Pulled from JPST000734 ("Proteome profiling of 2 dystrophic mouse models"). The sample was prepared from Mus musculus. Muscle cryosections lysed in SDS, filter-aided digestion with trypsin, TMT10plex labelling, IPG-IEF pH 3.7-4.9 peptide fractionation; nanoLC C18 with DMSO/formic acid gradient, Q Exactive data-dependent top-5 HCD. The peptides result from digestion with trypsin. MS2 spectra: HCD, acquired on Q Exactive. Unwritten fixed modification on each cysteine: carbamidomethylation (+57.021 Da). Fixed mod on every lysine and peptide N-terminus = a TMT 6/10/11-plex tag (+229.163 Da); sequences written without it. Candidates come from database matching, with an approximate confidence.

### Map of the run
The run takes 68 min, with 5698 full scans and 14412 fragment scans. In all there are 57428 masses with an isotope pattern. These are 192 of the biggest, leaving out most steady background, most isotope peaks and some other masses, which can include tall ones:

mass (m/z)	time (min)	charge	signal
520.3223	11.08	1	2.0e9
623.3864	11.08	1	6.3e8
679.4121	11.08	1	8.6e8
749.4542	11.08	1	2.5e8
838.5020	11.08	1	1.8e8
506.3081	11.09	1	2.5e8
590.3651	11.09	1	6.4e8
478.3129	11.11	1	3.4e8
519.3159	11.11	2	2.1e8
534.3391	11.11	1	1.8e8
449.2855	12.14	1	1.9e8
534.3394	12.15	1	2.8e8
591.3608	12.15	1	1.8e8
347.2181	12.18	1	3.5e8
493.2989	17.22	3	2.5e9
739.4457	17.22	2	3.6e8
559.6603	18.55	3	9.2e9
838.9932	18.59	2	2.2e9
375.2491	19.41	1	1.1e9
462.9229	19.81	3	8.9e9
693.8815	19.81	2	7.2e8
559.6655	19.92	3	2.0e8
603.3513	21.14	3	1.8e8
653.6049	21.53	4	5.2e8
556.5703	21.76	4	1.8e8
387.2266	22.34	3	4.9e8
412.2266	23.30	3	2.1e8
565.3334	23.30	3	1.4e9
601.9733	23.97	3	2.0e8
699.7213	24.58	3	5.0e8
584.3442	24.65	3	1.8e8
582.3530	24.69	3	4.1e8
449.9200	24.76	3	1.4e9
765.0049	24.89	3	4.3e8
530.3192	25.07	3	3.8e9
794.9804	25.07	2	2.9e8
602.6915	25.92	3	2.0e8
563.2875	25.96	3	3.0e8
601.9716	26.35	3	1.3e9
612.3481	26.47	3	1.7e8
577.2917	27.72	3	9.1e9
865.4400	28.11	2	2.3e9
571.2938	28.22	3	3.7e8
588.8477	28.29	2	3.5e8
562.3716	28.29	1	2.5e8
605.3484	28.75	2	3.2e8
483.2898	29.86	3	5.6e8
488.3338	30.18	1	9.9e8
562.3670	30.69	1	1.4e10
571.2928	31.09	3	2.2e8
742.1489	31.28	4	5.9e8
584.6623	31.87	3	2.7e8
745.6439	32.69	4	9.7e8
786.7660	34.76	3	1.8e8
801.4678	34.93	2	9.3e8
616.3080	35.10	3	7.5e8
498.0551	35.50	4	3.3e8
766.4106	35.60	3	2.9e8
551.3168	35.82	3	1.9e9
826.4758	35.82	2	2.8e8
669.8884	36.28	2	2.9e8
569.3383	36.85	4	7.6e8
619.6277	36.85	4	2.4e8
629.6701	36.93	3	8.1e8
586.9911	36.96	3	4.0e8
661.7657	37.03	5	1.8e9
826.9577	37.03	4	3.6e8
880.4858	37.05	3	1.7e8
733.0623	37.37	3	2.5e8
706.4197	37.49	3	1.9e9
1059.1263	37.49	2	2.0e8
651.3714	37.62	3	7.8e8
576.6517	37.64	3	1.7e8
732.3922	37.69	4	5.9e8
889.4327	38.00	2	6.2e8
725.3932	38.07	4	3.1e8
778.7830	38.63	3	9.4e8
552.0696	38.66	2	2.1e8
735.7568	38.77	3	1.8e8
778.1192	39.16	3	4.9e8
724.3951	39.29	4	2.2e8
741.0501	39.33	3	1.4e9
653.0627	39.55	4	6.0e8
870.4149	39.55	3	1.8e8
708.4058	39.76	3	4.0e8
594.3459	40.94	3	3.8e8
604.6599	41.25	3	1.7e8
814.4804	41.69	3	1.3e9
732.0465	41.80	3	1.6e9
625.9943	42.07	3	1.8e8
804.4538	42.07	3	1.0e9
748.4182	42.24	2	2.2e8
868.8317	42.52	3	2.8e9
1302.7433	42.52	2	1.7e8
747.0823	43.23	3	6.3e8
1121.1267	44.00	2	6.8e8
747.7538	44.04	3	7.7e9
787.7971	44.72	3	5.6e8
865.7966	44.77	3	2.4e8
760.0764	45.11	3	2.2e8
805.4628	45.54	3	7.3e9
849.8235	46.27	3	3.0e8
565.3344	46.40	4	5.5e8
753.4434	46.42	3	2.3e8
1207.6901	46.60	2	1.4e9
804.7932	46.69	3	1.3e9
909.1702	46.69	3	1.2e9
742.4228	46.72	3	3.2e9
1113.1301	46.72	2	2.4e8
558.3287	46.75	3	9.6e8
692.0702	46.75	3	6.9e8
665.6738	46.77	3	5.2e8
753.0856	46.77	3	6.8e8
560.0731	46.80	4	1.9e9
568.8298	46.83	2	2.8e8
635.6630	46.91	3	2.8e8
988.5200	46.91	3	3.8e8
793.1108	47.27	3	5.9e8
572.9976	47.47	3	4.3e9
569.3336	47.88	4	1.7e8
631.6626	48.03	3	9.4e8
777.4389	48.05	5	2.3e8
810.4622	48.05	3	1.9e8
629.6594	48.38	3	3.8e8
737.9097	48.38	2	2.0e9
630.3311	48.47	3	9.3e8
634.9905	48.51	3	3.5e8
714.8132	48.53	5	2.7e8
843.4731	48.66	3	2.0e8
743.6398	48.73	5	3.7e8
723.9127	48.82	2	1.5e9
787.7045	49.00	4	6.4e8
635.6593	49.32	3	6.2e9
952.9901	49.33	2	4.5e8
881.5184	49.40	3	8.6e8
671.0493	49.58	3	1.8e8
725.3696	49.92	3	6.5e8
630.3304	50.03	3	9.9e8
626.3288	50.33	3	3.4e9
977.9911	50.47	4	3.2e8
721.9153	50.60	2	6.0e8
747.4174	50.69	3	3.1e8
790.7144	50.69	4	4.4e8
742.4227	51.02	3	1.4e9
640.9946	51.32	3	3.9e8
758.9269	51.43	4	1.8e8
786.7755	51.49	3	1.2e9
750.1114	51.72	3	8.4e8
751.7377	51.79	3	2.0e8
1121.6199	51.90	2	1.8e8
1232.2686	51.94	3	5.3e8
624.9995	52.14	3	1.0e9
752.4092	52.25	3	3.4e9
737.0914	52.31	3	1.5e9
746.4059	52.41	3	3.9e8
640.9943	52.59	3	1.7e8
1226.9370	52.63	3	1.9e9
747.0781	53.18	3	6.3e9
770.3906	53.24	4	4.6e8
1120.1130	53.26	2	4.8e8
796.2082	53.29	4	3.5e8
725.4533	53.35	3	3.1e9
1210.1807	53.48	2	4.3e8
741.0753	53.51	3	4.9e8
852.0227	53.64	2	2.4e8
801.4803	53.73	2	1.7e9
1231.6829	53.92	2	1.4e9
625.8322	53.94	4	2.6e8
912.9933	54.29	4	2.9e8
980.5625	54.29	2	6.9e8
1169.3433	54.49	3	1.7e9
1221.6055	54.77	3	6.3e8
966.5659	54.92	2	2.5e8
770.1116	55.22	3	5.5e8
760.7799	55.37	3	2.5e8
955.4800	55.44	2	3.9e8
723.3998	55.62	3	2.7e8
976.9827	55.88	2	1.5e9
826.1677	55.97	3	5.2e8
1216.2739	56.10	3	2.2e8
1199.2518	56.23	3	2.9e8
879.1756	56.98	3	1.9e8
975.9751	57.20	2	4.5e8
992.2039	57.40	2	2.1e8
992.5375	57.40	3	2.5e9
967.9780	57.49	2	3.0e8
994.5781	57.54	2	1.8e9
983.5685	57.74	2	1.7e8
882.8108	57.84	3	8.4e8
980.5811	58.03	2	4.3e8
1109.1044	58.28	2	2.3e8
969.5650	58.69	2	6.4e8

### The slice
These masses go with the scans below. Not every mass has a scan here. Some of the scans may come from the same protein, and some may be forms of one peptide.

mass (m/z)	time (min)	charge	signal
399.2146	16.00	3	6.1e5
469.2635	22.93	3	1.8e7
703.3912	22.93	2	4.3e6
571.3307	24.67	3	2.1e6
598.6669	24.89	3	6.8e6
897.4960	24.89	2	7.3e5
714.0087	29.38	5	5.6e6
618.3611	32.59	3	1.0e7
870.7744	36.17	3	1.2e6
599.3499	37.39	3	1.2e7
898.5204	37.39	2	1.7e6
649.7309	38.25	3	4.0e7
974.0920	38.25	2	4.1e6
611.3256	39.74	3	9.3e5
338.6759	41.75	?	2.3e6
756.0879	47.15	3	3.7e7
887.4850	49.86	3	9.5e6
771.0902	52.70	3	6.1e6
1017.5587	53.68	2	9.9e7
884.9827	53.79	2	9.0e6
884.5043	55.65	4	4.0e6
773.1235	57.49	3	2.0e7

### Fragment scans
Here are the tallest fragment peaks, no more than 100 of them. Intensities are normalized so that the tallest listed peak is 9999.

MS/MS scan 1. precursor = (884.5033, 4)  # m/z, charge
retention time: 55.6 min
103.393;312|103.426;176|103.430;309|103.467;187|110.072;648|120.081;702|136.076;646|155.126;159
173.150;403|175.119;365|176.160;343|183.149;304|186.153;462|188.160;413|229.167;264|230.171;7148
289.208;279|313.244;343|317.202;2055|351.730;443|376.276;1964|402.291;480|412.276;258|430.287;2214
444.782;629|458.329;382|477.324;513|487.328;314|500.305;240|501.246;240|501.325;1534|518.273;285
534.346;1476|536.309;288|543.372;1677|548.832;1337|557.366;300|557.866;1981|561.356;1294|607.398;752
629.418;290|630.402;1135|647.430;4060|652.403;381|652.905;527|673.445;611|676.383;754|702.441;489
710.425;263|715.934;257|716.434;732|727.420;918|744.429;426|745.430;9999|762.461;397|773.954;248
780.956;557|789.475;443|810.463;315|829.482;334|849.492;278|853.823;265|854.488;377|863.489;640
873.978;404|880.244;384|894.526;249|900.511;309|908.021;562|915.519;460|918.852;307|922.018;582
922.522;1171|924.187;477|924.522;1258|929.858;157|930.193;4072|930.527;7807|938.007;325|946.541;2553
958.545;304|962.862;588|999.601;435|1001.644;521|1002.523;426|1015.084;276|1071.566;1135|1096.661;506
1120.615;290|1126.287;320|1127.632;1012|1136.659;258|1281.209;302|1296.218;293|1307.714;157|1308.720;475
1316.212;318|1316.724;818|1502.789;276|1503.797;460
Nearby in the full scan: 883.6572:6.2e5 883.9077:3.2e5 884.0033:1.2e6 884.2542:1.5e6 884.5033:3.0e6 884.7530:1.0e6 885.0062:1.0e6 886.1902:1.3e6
What it could be:
  SLLSDPTYRELIEQLQNKPSDLGTK as its M+2 isotope, strong
Protein: Stress-induced-phosphoprotein 1 (Stip1, Q60864)
Fragment matches: {"y1": 376.276, "y2": 477.324, "y3": 534.346, "y4": 647.430, "y5": 762.461, "y6": 849.492, "y7": 946.541, "y8++": 652.403, "y13++": 958.545, "y14++": 1015.084, "y20+++": 930.193, "b1": 317.202, "b2": 430.287, "b3": 543.372, "b4": 630.402, "b5": 745.430, "b13++": 873.978, "b14++": 938.007, "b20+++": 924.522, "b21+++": 962.862, "y4-H2O": 629.418, "y16-NH3++": 1127.632, "b2-H2O": 412.276, "b5-H2O": 727.420, "a1": 289.208, "a2": 402.291, "PTYR internal": 518.273, "Y immonium": 136.076, "whole tag": 230.171, "y8++ 13C": 652.905, "y20+++ 13C": 930.527}

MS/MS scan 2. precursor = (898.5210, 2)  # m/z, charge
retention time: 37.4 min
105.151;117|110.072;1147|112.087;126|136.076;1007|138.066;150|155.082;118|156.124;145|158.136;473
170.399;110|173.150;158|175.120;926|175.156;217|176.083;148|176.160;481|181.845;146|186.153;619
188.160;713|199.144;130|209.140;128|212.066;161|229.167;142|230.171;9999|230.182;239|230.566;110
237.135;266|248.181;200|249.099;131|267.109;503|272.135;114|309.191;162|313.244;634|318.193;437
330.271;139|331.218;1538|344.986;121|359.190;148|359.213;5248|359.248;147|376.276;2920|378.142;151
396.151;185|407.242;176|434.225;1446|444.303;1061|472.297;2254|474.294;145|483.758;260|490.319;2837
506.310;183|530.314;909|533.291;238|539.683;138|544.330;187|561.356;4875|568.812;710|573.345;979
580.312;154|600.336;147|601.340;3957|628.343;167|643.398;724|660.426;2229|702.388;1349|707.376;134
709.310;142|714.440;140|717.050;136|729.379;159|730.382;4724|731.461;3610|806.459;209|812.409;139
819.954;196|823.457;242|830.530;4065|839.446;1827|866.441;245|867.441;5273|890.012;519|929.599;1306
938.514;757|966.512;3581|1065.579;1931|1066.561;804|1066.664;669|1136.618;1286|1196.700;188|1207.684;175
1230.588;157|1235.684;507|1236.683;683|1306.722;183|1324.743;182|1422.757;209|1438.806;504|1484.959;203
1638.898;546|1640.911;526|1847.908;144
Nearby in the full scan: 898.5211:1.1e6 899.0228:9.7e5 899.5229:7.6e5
What it could be:
  ELEEHVVAVANK, very strong
Protein: Trafficking protein particle complex 8 (Trappc8, A0A286YCX6)
Fragment matches: {"y1": 376.276, "y2": 490.319, "y3": 561.356, "y4": 660.426, "y5": 731.461, "y6": 830.530, "y7": 929.599, "y8": 1066.664, "y10": 1324.743, "b1": 359.213, "b2": 472.297, "b3": 601.340, "b4": 730.382, "b5": 867.441, "b6": 966.512, "b6++": 483.758, "b7": 1065.579, "b7++": 533.291, "b8": 1136.618, "b8++": 568.812, "b9": 1235.684, "b10": 1306.722, "y1-NH3": 359.248, "y3-NH3": 544.330, "y4-NH3": 643.398, "y5-NH3": 714.440, "a1": 331.218, "a2": 444.303, "a3": 573.345, "a4": 702.388, "a5": 839.446, "a6": 938.514, "a9": 1207.684, "parent-NH3++": 890.012, "VV internal": 199.144, "HV-CO internal": 209.140, "HV internal": 237.135, "EH-H2O internal": 249.099, "EH internal": 267.109, "EEH-H2O internal": 378.142, "EEH internal": 396.151, "HVVA internal": 407.242, "H immonium": 110.072, "whole tag": 230.171, "b9 13C": 1236.683}

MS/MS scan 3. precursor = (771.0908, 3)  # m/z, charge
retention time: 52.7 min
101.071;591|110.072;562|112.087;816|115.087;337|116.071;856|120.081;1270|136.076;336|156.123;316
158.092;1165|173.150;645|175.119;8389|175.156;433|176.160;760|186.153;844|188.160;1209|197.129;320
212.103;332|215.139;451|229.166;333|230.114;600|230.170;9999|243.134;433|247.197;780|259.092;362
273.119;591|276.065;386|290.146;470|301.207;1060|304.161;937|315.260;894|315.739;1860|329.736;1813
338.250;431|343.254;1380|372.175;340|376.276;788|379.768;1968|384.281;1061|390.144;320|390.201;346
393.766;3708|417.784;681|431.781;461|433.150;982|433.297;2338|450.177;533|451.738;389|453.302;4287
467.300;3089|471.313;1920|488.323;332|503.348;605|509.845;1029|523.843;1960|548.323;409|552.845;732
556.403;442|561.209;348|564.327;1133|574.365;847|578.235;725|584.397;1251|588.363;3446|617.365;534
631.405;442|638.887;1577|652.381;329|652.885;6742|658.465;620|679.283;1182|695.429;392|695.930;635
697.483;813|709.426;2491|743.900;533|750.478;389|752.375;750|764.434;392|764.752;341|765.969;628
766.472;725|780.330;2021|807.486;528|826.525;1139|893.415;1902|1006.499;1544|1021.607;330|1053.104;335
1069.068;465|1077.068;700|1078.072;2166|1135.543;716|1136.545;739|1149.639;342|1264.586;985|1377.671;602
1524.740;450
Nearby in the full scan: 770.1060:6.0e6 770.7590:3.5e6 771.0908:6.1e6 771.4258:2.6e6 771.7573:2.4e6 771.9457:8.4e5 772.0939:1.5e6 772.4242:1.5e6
What it could be: no peptide assigned

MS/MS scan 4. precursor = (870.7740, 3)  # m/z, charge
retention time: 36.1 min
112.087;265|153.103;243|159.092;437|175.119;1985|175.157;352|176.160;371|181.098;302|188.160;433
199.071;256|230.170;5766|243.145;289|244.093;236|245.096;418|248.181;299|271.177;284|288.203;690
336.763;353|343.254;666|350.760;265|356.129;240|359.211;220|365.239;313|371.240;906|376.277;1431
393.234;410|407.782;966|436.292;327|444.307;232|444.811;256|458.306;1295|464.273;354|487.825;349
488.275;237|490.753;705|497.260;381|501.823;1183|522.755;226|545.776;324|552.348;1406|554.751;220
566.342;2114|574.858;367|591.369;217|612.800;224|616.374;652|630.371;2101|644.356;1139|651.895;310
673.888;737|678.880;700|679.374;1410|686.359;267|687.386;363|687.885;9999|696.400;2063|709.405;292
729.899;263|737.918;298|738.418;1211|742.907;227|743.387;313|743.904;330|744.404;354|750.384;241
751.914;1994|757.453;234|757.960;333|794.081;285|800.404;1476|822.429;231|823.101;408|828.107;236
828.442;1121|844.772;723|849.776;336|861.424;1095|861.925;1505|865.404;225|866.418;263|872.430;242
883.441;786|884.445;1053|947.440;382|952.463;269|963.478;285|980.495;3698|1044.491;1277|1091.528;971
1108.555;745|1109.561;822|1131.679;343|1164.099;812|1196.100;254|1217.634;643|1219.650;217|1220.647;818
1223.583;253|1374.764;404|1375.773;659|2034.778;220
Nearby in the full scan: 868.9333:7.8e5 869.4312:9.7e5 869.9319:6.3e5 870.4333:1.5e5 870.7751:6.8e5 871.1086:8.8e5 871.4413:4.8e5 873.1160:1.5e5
What it could be:
  LKNTSEQDQPM[+15.9949]GGWEM[+15.9949]IR, very strong
Protein: Lamin-B1 (Lmnb1, P14733)
Fragment matches: {"y1": 175.119, "y2": 288.203, "y9++": 554.751, "b1": 343.254, "b2++": 350.760, "b3++": 407.782, "b4++": 458.306, "b5++": 501.823, "b6": 1131.679, "b6++": 566.342, "b7++": 630.371, "b8": 1374.764, "b8++": 687.885, "b9++": 751.914, "y2-NH3": 271.177, "y3-CH4SO": 371.240, "y5-CH4SO": 686.359, "y6-CH4SO": 743.387, "y7-CH4SO": 800.404, "y8-CH4SO": 947.440, "y9-CH4SO": 1044.491, "b8-H2O++": 678.880, "b8-NH3++": 679.374, "b9-H2O++": 742.907, "R-NH3 immonium": 112.087, "W immonium": 159.092, "whole tag": 230.170, "b8 13C": 1375.773}

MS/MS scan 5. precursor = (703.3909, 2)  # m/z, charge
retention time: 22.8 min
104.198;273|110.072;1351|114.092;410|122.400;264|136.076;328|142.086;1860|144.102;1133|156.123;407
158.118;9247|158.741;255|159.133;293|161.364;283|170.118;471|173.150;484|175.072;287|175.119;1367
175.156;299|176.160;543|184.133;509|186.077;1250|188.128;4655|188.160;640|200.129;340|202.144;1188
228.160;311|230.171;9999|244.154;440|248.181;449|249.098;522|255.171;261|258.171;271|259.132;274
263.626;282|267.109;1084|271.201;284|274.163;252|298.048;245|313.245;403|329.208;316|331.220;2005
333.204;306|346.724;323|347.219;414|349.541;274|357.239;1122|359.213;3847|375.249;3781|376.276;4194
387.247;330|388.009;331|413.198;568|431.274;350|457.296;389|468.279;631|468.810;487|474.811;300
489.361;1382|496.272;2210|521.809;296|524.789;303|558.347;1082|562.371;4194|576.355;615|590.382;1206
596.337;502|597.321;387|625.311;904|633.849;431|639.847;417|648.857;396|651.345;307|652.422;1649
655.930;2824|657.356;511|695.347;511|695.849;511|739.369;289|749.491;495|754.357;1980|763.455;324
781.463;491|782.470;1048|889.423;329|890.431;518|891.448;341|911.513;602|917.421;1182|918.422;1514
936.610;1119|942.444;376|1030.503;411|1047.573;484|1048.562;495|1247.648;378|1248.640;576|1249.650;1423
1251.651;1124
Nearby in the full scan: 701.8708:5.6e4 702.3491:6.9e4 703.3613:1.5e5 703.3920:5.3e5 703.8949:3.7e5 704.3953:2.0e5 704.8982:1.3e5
What it could be:
  EHEEYLK, very strong
Protein: DDRGK domain-containing protein 1 (Ddrgk1, Q80WW9)
Fragment matches: {"y1": 376.276, "y2": 489.361, "y3": 652.422, "y4": 781.463, "y6": 1047.573, "b1": 359.213, "b2": 496.272, "b3": 625.311, "b4": 754.357, "b5": 917.421, "b6": 1030.503, "y4-H2O": 763.455, "a1": 331.220, "a2": 468.279, "a3": 597.321, "a5": 889.423, "H immonium": 110.072, "Y immonium": 136.076, "whole tag": 230.171}

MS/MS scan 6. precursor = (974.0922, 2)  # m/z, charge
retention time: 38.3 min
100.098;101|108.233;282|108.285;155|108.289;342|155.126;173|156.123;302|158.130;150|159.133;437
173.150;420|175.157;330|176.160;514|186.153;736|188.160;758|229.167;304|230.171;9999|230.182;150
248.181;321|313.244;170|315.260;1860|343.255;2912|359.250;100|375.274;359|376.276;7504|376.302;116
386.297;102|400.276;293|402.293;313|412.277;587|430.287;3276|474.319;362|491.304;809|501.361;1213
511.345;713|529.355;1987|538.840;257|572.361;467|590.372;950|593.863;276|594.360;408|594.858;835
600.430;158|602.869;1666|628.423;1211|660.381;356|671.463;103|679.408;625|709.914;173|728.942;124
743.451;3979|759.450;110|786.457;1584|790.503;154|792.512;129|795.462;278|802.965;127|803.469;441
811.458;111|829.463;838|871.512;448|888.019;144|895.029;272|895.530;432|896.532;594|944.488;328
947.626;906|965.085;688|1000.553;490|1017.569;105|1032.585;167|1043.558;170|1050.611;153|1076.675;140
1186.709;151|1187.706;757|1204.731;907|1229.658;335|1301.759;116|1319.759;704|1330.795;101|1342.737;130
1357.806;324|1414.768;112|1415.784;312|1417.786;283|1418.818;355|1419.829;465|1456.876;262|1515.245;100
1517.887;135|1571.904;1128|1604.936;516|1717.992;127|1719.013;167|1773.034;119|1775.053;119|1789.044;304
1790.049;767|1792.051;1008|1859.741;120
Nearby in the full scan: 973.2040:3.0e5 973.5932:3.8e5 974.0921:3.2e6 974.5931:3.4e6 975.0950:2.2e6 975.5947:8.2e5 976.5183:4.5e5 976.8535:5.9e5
What it could be:
  LSVVDQEKVDK, very strong
Protein: Beta-enolase (Eno3, P21550)
Fragment matches: {"y1": 376.276, "y2": 491.304, "y3": 590.372, "y4": 947.626, "y5": 1076.675, "y5++": 538.840, "y6": 1204.731, "y6++": 602.869, "y7": 1319.759, "y7++": 660.381, "y8": 1418.818, "y8++": 709.914, "y9": 1517.887, "y9++": 759.450, "y10": 1604.936, "y10++": 802.965, "b1": 343.255, "b2": 430.287, "b3": 529.355, "b4": 628.423, "b5": 743.451, "b6": 871.512, "b7": 1000.553, "b8": 1357.806, "b8++": 679.408, "b9": 1456.876, "b9++": 728.942, "b10": 1571.904, "b10++": 786.457, "y1-NH3": 359.250, "y3-H2O": 572.361, "y6-NH3": 1187.706, "y6-H2O++": 593.863, "y6-NH3++": 594.360, "y7-H2O": 1301.759, "b2-H2O": 412.277, "b3-H2O": 511.345, "a1": 315.260, "a2": 402.293, "a3": 501.361, "a4": 600.430, "parent-H2O++": 965.085, "whole tag": 230.171, "y8 13C": 1419.829}

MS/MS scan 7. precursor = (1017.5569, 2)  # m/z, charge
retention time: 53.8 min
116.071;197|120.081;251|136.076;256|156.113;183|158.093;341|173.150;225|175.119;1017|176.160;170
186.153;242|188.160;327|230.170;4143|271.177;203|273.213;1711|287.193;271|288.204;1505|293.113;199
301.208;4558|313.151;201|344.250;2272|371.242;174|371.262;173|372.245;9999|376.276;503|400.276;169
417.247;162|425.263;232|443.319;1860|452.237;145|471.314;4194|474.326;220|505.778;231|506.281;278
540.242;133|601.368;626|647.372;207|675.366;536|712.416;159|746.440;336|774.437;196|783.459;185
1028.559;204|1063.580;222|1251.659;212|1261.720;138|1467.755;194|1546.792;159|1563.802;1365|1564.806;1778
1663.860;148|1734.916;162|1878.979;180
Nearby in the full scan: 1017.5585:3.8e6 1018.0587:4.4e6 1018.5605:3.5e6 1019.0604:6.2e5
What it could be:
  AAVPSGASTGIYEALELR, very strong
Protein: Beta-enolase (Eno3, P21550) (or a close relative)
Fragment matches: {"y1": 175.119, "y2": 288.204, "y3": 417.247, "y5": 601.368, "y9": 1063.580, "y11": 1251.659, "y15": 1563.802, "b1": 301.208, "b2": 372.245, "b3": 471.314, "b6": 712.416, "b7": 783.459, "b10": 1028.559, "y1-NH3": 158.093, "y2-NH3": 271.177, "a1": 273.213, "a2": 344.250, "a3": 443.319, "YE internal": 293.113, "PSGA internal": 313.151, "Y immonium": 136.076, "whole tag": 230.170, "y15 13C": 1564.806}

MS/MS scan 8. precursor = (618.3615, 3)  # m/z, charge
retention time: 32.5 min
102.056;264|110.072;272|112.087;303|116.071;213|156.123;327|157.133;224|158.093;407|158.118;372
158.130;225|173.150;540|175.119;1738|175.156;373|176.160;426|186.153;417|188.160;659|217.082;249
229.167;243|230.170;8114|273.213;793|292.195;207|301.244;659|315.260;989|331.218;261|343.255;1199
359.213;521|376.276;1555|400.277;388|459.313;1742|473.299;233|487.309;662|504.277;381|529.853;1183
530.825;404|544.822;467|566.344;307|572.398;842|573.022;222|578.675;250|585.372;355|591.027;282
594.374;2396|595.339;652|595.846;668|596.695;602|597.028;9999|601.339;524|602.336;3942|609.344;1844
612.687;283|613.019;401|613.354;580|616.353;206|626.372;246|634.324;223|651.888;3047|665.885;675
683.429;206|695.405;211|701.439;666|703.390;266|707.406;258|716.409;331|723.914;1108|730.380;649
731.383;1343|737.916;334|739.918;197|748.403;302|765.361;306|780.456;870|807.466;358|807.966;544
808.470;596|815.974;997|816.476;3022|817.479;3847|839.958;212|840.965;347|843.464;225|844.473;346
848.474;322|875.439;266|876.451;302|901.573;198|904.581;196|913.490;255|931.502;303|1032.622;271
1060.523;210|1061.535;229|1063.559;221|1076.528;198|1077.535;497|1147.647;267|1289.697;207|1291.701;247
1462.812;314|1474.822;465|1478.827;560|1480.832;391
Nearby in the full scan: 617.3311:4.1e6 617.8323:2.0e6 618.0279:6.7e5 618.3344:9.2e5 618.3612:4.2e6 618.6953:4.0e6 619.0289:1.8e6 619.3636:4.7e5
What it could be:
  LGSDEKEIM[+15.9949]K, very strong
Protein: Tubulointerstitial nephritis antigen-like (Tinagl1, Q99JR5)
Fragment matches: {"y1": 376.276, "y6++": 626.372, "b1": 343.255, "b2": 400.277, "b3": 487.309, "b4": 602.336, "b5": 731.383, "b6++": 544.822, "b7++": 609.344, "b8++": 665.885, "y3-CH4SO": 572.398, "y4-CH4SO": 701.439, "y6-CH4SO++": 594.374, "a1": 315.260, "a3": 459.313, "parent-CH4SO+++": 597.028, "parent-NH3+++": 612.687, "E immonium": 102.056, "whole tag": 230.170, "parent-NH3+++ 13C": 613.019, "parent-NH3+++ 13C2": 613.354}
Probable second peptide in the scan: ELEEISER, 2+, precursor 617.33. Ions: y1 175.119, y4 504.277, b3 601.339, b4 730.380, b5 843.464

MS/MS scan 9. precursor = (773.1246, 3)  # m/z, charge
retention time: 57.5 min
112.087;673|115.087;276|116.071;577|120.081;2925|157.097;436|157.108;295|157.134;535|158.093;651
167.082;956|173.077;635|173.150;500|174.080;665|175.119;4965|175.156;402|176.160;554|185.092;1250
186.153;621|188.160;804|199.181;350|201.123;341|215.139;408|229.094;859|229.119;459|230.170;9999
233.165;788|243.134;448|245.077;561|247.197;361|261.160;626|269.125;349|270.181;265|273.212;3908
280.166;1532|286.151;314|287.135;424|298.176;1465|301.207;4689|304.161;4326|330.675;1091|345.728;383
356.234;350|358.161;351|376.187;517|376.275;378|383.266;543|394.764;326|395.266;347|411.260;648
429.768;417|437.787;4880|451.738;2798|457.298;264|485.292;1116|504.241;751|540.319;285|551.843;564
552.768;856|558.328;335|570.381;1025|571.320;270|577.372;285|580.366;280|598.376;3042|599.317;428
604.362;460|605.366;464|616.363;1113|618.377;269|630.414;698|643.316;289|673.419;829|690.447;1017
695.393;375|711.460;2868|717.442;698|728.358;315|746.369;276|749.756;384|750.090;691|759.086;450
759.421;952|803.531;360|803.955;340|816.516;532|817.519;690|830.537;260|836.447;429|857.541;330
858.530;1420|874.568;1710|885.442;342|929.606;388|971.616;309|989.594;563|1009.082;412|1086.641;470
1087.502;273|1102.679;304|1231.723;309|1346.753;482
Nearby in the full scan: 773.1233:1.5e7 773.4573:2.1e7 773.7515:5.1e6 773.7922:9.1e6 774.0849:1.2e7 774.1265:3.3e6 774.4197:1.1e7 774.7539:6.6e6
What it could be:
  APSIIFIDELDAIGTKR, very strong
Protein: 26S proteasome regulatory subunit 6A (Psmc3, O88685)
Fragment matches: {"y1": 175.119, "y4": 690.447, "y4++": 345.728, "y5": 803.531, "y6": 874.568, "y6++": 437.787, "y7": 989.594, "y8": 1102.679, "y8++": 551.843, "y9": 1231.723, "y9++": 616.363, "y10": 1346.753, "y12++": 803.955, "y16++": 1009.082, "b1": 301.207, "b3": 485.292, "b4": 598.376, "b5": 711.460, "b6": 858.530, "b7": 971.616, "b8": 1086.641, "y1-H2O": 157.108, "y1-NH3": 158.093, "y4-NH3": 673.419, "y6-NH3": 857.541, "b4-H2O": 580.366, "a1": 273.212, "a3": 457.298, "a4": 570.381, "a6": 830.537, "PS-CO internal": 157.097, "PS-H2O internal": 167.082, "PS internal": 185.092, "SI internal": 201.123, "EL-CO internal": 215.139, "ID internal": 229.119, "IF-CO internal": 233.165, "EL internal": 243.134, "DE internal": 245.077, "IF internal": 261.160, "PSI-H2O internal": 280.166, "PSI internal": 298.176, "IDE internal": 358.161, "FID internal": 376.187, "PSII internal": 411.260, "PSIIF internal": 558.328, "R-NH3 immonium": 112.087, "F immonium": 120.081, "whole tag": 230.170}

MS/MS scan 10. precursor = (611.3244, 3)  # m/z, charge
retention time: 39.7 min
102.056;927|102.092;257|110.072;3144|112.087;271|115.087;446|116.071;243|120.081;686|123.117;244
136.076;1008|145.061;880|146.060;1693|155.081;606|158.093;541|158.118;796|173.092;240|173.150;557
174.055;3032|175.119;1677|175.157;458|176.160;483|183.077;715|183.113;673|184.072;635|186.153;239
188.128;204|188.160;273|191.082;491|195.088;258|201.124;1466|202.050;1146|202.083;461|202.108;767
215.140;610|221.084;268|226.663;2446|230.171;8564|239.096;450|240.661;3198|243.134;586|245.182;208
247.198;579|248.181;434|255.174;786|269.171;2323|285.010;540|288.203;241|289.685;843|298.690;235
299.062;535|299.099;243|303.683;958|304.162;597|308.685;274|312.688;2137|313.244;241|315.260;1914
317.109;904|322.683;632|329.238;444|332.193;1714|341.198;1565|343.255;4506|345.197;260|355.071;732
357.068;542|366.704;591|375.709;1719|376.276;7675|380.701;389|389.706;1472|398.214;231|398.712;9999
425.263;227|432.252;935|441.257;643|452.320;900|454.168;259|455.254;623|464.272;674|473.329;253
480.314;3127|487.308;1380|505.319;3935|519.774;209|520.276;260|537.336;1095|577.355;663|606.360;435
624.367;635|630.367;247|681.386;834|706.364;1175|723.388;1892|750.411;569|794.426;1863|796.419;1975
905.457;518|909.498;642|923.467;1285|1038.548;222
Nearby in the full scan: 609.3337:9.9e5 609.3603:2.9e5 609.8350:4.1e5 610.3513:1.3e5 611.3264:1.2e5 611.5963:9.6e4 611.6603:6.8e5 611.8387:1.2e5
What it could be:
  LHGSGDLEAW[+31.9898]EK, strong
Protein: Cytosol aminopeptidase (Lap3, Q9CPY7)
Fragment matches: {"y1": 376.276, "y2": 505.319, "y3": 723.388, "y4": 794.426, "y5": 923.467, "b1": 343.255, "b2": 480.314, "b2++": 240.661, "b3": 537.336, "b3++": 269.171, "b4": 624.367, "b4++": 312.688, "b5": 681.386, "b5++": 341.198, "b6": 796.419, "b6++": 398.712, "b7": 909.498, "b7++": 455.254, "b8": 1038.548, "b8++": 519.774, "y2-H2O": 487.308, "y3-NH3": 706.364, "y5-H2O": 905.457, "b4-H2O": 606.360, "b4-H2O++": 303.683, "b5-H2O++": 332.193, "b6-H2O++": 389.706, "a1": 315.260, "a2": 452.320, "GS internal": 145.061, "GSG-H2O internal": 184.072, "HG internal": 195.088, "GSG internal": 202.083, "LE-CO internal": 215.140, "LE internal": 243.134, "GSGD internal": 317.109, "E immonium": 102.056, "H immonium": 110.072, "whole tag": 230.171, "b8++ 13C": 520.276}

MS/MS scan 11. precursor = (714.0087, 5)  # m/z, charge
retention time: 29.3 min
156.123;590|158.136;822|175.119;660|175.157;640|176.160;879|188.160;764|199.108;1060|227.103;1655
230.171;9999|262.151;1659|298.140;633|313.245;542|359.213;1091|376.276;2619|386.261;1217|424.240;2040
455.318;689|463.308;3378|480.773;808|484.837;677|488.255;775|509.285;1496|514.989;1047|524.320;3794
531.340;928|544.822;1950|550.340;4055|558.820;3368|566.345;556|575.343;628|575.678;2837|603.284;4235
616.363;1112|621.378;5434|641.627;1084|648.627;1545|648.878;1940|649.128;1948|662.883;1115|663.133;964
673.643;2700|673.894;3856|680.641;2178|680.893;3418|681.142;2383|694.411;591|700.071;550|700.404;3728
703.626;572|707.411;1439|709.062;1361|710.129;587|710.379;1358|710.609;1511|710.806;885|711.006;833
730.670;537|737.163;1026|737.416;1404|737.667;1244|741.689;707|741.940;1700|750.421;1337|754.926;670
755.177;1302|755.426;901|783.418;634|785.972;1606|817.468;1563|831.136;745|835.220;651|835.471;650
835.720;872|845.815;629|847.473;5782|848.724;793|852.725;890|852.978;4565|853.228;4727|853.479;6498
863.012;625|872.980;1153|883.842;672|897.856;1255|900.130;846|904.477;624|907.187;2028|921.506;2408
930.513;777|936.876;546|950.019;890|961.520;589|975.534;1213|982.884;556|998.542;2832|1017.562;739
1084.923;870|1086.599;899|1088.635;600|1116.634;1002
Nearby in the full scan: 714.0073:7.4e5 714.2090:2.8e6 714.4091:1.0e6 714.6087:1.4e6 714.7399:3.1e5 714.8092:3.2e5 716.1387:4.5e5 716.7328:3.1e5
What it could be:
  EEDKGVPKPGPPGKEEGAPEASSK, very strong
Protein: Unconventional myosin-XVIIIa (Myo18a, A0A4Y5WWJ7)
Fragment matches: {"y1": 376.276, "y2": 463.308, "y3": 550.340, "y4": 621.378, "y5": 750.421, "y6": 847.473, "y6++": 424.240, "y8": 975.534, "y13++": 872.980, "y14++": 921.506, "y15++": 950.019, "y16++": 998.542, "y18+++": 817.468, "b1": 359.213, "b2": 488.255, "b3": 603.284, "b4++": 480.773, "b5": 1017.562, "b5++": 509.285, "b6": 1116.634, "b6++": 558.820, "b8++": 785.972, "b8+++": 524.320, "b10++": 863.012, "b10+++": 575.678, "b18+++": 907.187, "a6": 1088.635, "parent-NH3^5": 710.609, "APE internal": 298.140, "whole tag": 230.171, "parent-NH3^5 13C": 710.806, "parent-NH3^5 13C2": 711.006}

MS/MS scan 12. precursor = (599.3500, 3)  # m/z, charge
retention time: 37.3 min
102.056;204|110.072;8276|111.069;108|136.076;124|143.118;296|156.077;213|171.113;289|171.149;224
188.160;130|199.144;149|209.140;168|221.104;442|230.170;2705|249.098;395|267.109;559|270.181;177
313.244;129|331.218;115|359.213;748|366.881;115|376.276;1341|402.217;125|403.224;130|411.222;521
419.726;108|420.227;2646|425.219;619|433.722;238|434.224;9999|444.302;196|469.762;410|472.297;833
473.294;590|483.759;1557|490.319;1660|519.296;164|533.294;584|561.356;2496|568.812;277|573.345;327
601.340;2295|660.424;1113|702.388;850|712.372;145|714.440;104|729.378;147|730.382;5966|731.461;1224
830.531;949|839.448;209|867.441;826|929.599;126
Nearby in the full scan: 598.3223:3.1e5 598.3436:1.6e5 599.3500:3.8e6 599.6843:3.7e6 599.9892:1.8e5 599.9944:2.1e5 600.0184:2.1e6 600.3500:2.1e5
Same neutral mass as scan 2, at another charge and at about the same time. Shared peaks include that scan's b8++, y1, y2, y3, y4, y5, y6 and y7.
What it could be:
  ELEEHVVAVANK, very strong
Protein: Trafficking protein particle complex 8 (Trappc8, A0A286YCX6)
Fragment matches: {"y1": 376.276, "y2": 490.319, "y3": 561.356, "y4": 660.424, "y5": 731.461, "y6": 830.531, "y7": 929.599, "b1": 359.213, "b2": 472.297, "b3": 601.340, "b4": 730.382, "b5": 867.441, "b5++": 434.224, "b6++": 483.759, "b7++": 533.294, "b8++": 568.812, "y2-NH3": 473.294, "y5-NH3": 714.440, "b4-H2O": 712.372, "b5-H2O++": 425.219, "a1": 331.218, "a2": 444.302, "a3": 573.345, "a4": 702.388, "a5": 839.448, "VA-CO internal": 143.118, "VA internal": 171.113, "VV-CO internal": 171.149, "VV internal": 199.144, "EH-H2O internal": 249.098, "EH internal": 267.109, "VVA internal": 270.181, "E immonium": 102.056, "H immonium": 110.072, "whole tag": 230.170}

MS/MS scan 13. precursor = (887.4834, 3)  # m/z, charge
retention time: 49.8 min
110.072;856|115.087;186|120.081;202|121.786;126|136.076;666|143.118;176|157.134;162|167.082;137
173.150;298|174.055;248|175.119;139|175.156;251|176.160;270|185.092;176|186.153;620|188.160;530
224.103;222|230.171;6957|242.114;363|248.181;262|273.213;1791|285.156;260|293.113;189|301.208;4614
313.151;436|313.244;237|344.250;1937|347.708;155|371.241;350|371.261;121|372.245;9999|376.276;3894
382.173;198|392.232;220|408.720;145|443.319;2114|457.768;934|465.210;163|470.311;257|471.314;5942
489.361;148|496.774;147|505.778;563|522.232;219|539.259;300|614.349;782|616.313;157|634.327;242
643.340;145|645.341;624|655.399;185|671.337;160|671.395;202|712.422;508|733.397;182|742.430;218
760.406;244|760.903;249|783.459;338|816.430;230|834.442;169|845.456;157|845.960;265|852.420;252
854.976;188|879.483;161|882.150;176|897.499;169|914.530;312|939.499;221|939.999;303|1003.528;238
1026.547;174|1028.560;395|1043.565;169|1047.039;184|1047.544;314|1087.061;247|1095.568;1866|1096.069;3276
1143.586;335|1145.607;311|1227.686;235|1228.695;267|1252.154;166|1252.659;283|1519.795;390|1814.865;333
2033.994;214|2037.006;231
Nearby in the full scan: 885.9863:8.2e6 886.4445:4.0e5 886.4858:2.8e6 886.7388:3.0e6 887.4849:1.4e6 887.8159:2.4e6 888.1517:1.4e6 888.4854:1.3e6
What it could be:
  AAVPSGASTGIYEALELRD[-18.0106]GDK, weak
  AAVPSGASTGIYEALELRDGD[-18.0106]K, weak
Positional isomers that this scan does not fully resolve.
Protein: Beta-enolase (Eno3, P21550) (or a close relative)
Fragment matches, assuming the first: {"y1": 376.276, "y4": 645.341, "y6": 914.530, "y6++": 457.768, "y7": 1043.565, "y9": 1227.686, "y9++": 614.349, "y11": 1519.795, "y11++": 760.406, "y13++": 845.456, "y15++": 939.499, "y17++": 1003.528, "y18++": 1047.039, "y19++": 1095.568, "b1": 301.208, "b2": 372.245, "b3": 471.314, "b5": 655.399, "b6": 712.422, "b7": 783.459, "b10": 1028.560, "y6-NH3": 897.499, "y7-NH3": 1026.547, "y19-NH3++": 1087.061, "a1": 273.213, "a2": 344.250, "a3": 443.319, "PS-H2O internal": 167.082, "PS internal": 185.092, "PSG-H2O internal": 224.103, "PSG internal": 242.114, "YE internal": 293.113, "PSGA internal": 313.151, "Y immonium": 136.076, "whole tag": 230.171, "y11++ 13C": 760.903, "y13++ 13C": 845.960, "y15++ 13C": 939.999, "y18++ 13C": 1047.544, "y19++ 13C": 1096.069, "y9 13C": 1228.695}

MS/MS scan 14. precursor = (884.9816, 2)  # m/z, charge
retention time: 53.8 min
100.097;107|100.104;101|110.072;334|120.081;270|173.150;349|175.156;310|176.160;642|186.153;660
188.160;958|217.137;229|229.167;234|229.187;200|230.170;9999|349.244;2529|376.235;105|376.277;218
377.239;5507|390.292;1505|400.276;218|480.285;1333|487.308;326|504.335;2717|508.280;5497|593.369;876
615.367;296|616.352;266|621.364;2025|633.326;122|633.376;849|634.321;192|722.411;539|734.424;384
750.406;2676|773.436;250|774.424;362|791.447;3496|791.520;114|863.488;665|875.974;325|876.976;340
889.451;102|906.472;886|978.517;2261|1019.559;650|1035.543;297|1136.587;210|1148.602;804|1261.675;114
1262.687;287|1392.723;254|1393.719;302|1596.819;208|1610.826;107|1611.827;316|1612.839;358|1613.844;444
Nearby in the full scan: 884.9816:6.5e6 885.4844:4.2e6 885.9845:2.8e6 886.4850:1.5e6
What it could be: unassigned

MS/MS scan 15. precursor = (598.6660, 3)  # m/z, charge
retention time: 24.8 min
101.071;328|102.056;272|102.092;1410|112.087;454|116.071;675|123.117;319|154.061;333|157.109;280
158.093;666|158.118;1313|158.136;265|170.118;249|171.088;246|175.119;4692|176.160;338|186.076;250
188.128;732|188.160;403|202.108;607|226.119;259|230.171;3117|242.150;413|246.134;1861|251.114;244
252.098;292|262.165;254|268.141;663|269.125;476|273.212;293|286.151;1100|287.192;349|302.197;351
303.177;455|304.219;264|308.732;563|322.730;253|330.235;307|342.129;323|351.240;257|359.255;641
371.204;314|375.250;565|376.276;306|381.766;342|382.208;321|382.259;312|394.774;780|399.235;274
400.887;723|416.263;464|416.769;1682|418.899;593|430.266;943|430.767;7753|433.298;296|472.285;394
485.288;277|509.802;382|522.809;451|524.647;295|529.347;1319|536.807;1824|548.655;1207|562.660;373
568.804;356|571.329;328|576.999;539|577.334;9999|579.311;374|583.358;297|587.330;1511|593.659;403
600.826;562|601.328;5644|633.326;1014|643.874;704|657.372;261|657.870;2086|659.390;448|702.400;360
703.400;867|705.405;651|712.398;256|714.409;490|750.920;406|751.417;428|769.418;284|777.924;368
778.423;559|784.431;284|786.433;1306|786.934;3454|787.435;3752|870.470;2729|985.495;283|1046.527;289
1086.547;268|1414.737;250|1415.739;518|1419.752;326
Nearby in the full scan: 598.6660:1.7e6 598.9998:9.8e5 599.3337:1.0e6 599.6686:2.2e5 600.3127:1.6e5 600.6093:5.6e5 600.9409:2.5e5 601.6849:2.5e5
What it could be:
  GKTDM[+15.9949]EEIIQR, very strong
Protein: Polyadenylate-binding protein-interacting protein 1 (Paip1, Q8VE62)
Fragment matches: {"y1": 175.119, "y2": 303.177, "y3": 416.263, "y4": 529.347, "y6": 787.435, "b1": 287.192, "b2++": 322.730, "b4++": 430.767, "b6++": 568.804, "b7++": 633.326, "y1-H2O": 157.109, "y1-NH3": 158.093, "y2-NH3": 286.151, "y3-NH3": 399.235, "y6-H2O": 769.418, "y7-CH4SO": 870.470, "y8-CH4SO": 985.495, "y9-CH4SO": 1086.547, "parent-CH4SO+++": 577.334, "Q immonium": 101.071, "E immonium": 102.056, "R-NH3 immonium": 112.087, "whole tag": 230.171}

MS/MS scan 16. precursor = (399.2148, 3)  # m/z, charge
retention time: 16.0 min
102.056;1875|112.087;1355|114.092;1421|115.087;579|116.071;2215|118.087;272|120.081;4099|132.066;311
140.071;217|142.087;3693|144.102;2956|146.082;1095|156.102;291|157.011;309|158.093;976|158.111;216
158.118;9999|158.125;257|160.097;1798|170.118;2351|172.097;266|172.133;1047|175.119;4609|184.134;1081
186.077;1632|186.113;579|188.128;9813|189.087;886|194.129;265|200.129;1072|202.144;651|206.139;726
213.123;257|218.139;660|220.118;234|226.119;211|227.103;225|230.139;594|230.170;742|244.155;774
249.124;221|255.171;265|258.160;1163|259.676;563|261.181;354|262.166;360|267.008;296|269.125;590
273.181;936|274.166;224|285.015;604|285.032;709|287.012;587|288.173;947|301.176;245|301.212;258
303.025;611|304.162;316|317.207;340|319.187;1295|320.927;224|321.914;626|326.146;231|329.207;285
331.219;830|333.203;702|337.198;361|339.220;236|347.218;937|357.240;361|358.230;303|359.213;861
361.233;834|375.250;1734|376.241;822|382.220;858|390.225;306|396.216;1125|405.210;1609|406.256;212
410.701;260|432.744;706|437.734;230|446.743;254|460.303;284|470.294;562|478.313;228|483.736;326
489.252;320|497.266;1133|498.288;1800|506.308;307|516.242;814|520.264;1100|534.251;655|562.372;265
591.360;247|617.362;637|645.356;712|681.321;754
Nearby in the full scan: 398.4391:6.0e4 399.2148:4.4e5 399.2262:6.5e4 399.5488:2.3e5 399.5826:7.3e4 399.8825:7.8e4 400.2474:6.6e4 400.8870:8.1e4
What it could be:
  ERFETER, very strong
Protein: Isoform 5 of LIM domain-binding protein 3 (Ldb3, Q9JKS4-5)
Fragment matches: {"y1": 175.119, "y2": 304.162, "y3": 405.210, "y4": 534.251, "y5": 681.321, "b1": 359.213, "b2++": 258.160, "b4++": 396.216, "b5++": 446.743, "y1-NH3": 158.093, "y4-H2O": 516.242, "y6-NH3++": 410.701, "b2-NH3": 498.288, "b3-NH3": 645.356, "b5-H2O++": 437.734, "a1": 331.219, "E immonium": 102.056, "R-NH3 immonium": 112.087, "F immonium": 120.081, "whole tag": 230.170}

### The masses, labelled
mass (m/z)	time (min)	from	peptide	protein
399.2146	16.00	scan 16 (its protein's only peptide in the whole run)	ERFETER	Ldb3 (rests on one peptide)
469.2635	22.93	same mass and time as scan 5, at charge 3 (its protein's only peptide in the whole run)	EHEEYLK	Ddrgk1 (rests on one peptide)
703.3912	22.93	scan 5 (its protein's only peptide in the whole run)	EHEEYLK	Ddrgk1 (rests on one peptide)
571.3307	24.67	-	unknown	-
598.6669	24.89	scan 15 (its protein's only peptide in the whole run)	GKTDM[+15.9949]EEIIQR	Paip1 (rests on one peptide)
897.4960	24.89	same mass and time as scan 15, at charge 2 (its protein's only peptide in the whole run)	GKTDM[+15.9949]EEIIQR	Paip1 (rests on one peptide)
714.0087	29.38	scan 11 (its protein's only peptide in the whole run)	EEDKGVPKPGPPGKEEGAPEASSK	Myo18a (rests on one peptide)
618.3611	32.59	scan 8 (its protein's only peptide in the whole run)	LGSDEKEIM[+15.9949]K	Tinagl1 (rests on one peptide)
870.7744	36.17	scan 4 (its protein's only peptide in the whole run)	LKNTSEQDQPM[+15.9949]GGWEM[+15.9949]IR	Lmnb1 (rests on one peptide)
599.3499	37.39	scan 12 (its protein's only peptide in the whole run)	ELEEHVVAVANK	Trappc8 (rests on one peptide)
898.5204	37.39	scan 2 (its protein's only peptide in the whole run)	ELEEHVVAVANK	Trappc8 (rests on one peptide)
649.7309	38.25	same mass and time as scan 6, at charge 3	LSVVDQEKVDK	Eno3
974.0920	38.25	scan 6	LSVVDQEKVDK	Eno3
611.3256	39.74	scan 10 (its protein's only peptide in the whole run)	LHGSGDLEAW[+31.9898]EK	Lap3 (rests on one peptide)
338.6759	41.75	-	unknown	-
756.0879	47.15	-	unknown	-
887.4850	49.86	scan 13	AAVPSGASTGIYEALELRD[-18.0106]GDK (site uncertain)	Eno3 (or a close relative)
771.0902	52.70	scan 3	unknown	-
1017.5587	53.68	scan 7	AAVPSGASTGIYEALELR	Eno3 (or a close relative)
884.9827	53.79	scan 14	unknown	-
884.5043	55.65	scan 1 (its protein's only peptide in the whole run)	SLLSDPTYRELIEQLQNKPSDLGTK as its M+2 isotope	Stip1 (rests on one peptide)
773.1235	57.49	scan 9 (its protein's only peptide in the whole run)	APSIIFIDELDAIGTKR	Psmc3 (rests on one peptide)

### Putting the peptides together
- Scans 6, 7 and 13: 3 peptides of Beta-enolase (Eno3, P21550). These scans cover residues 33-54 and 82-92 of its 434 residues. 2 of the peptides could also come from a close relative.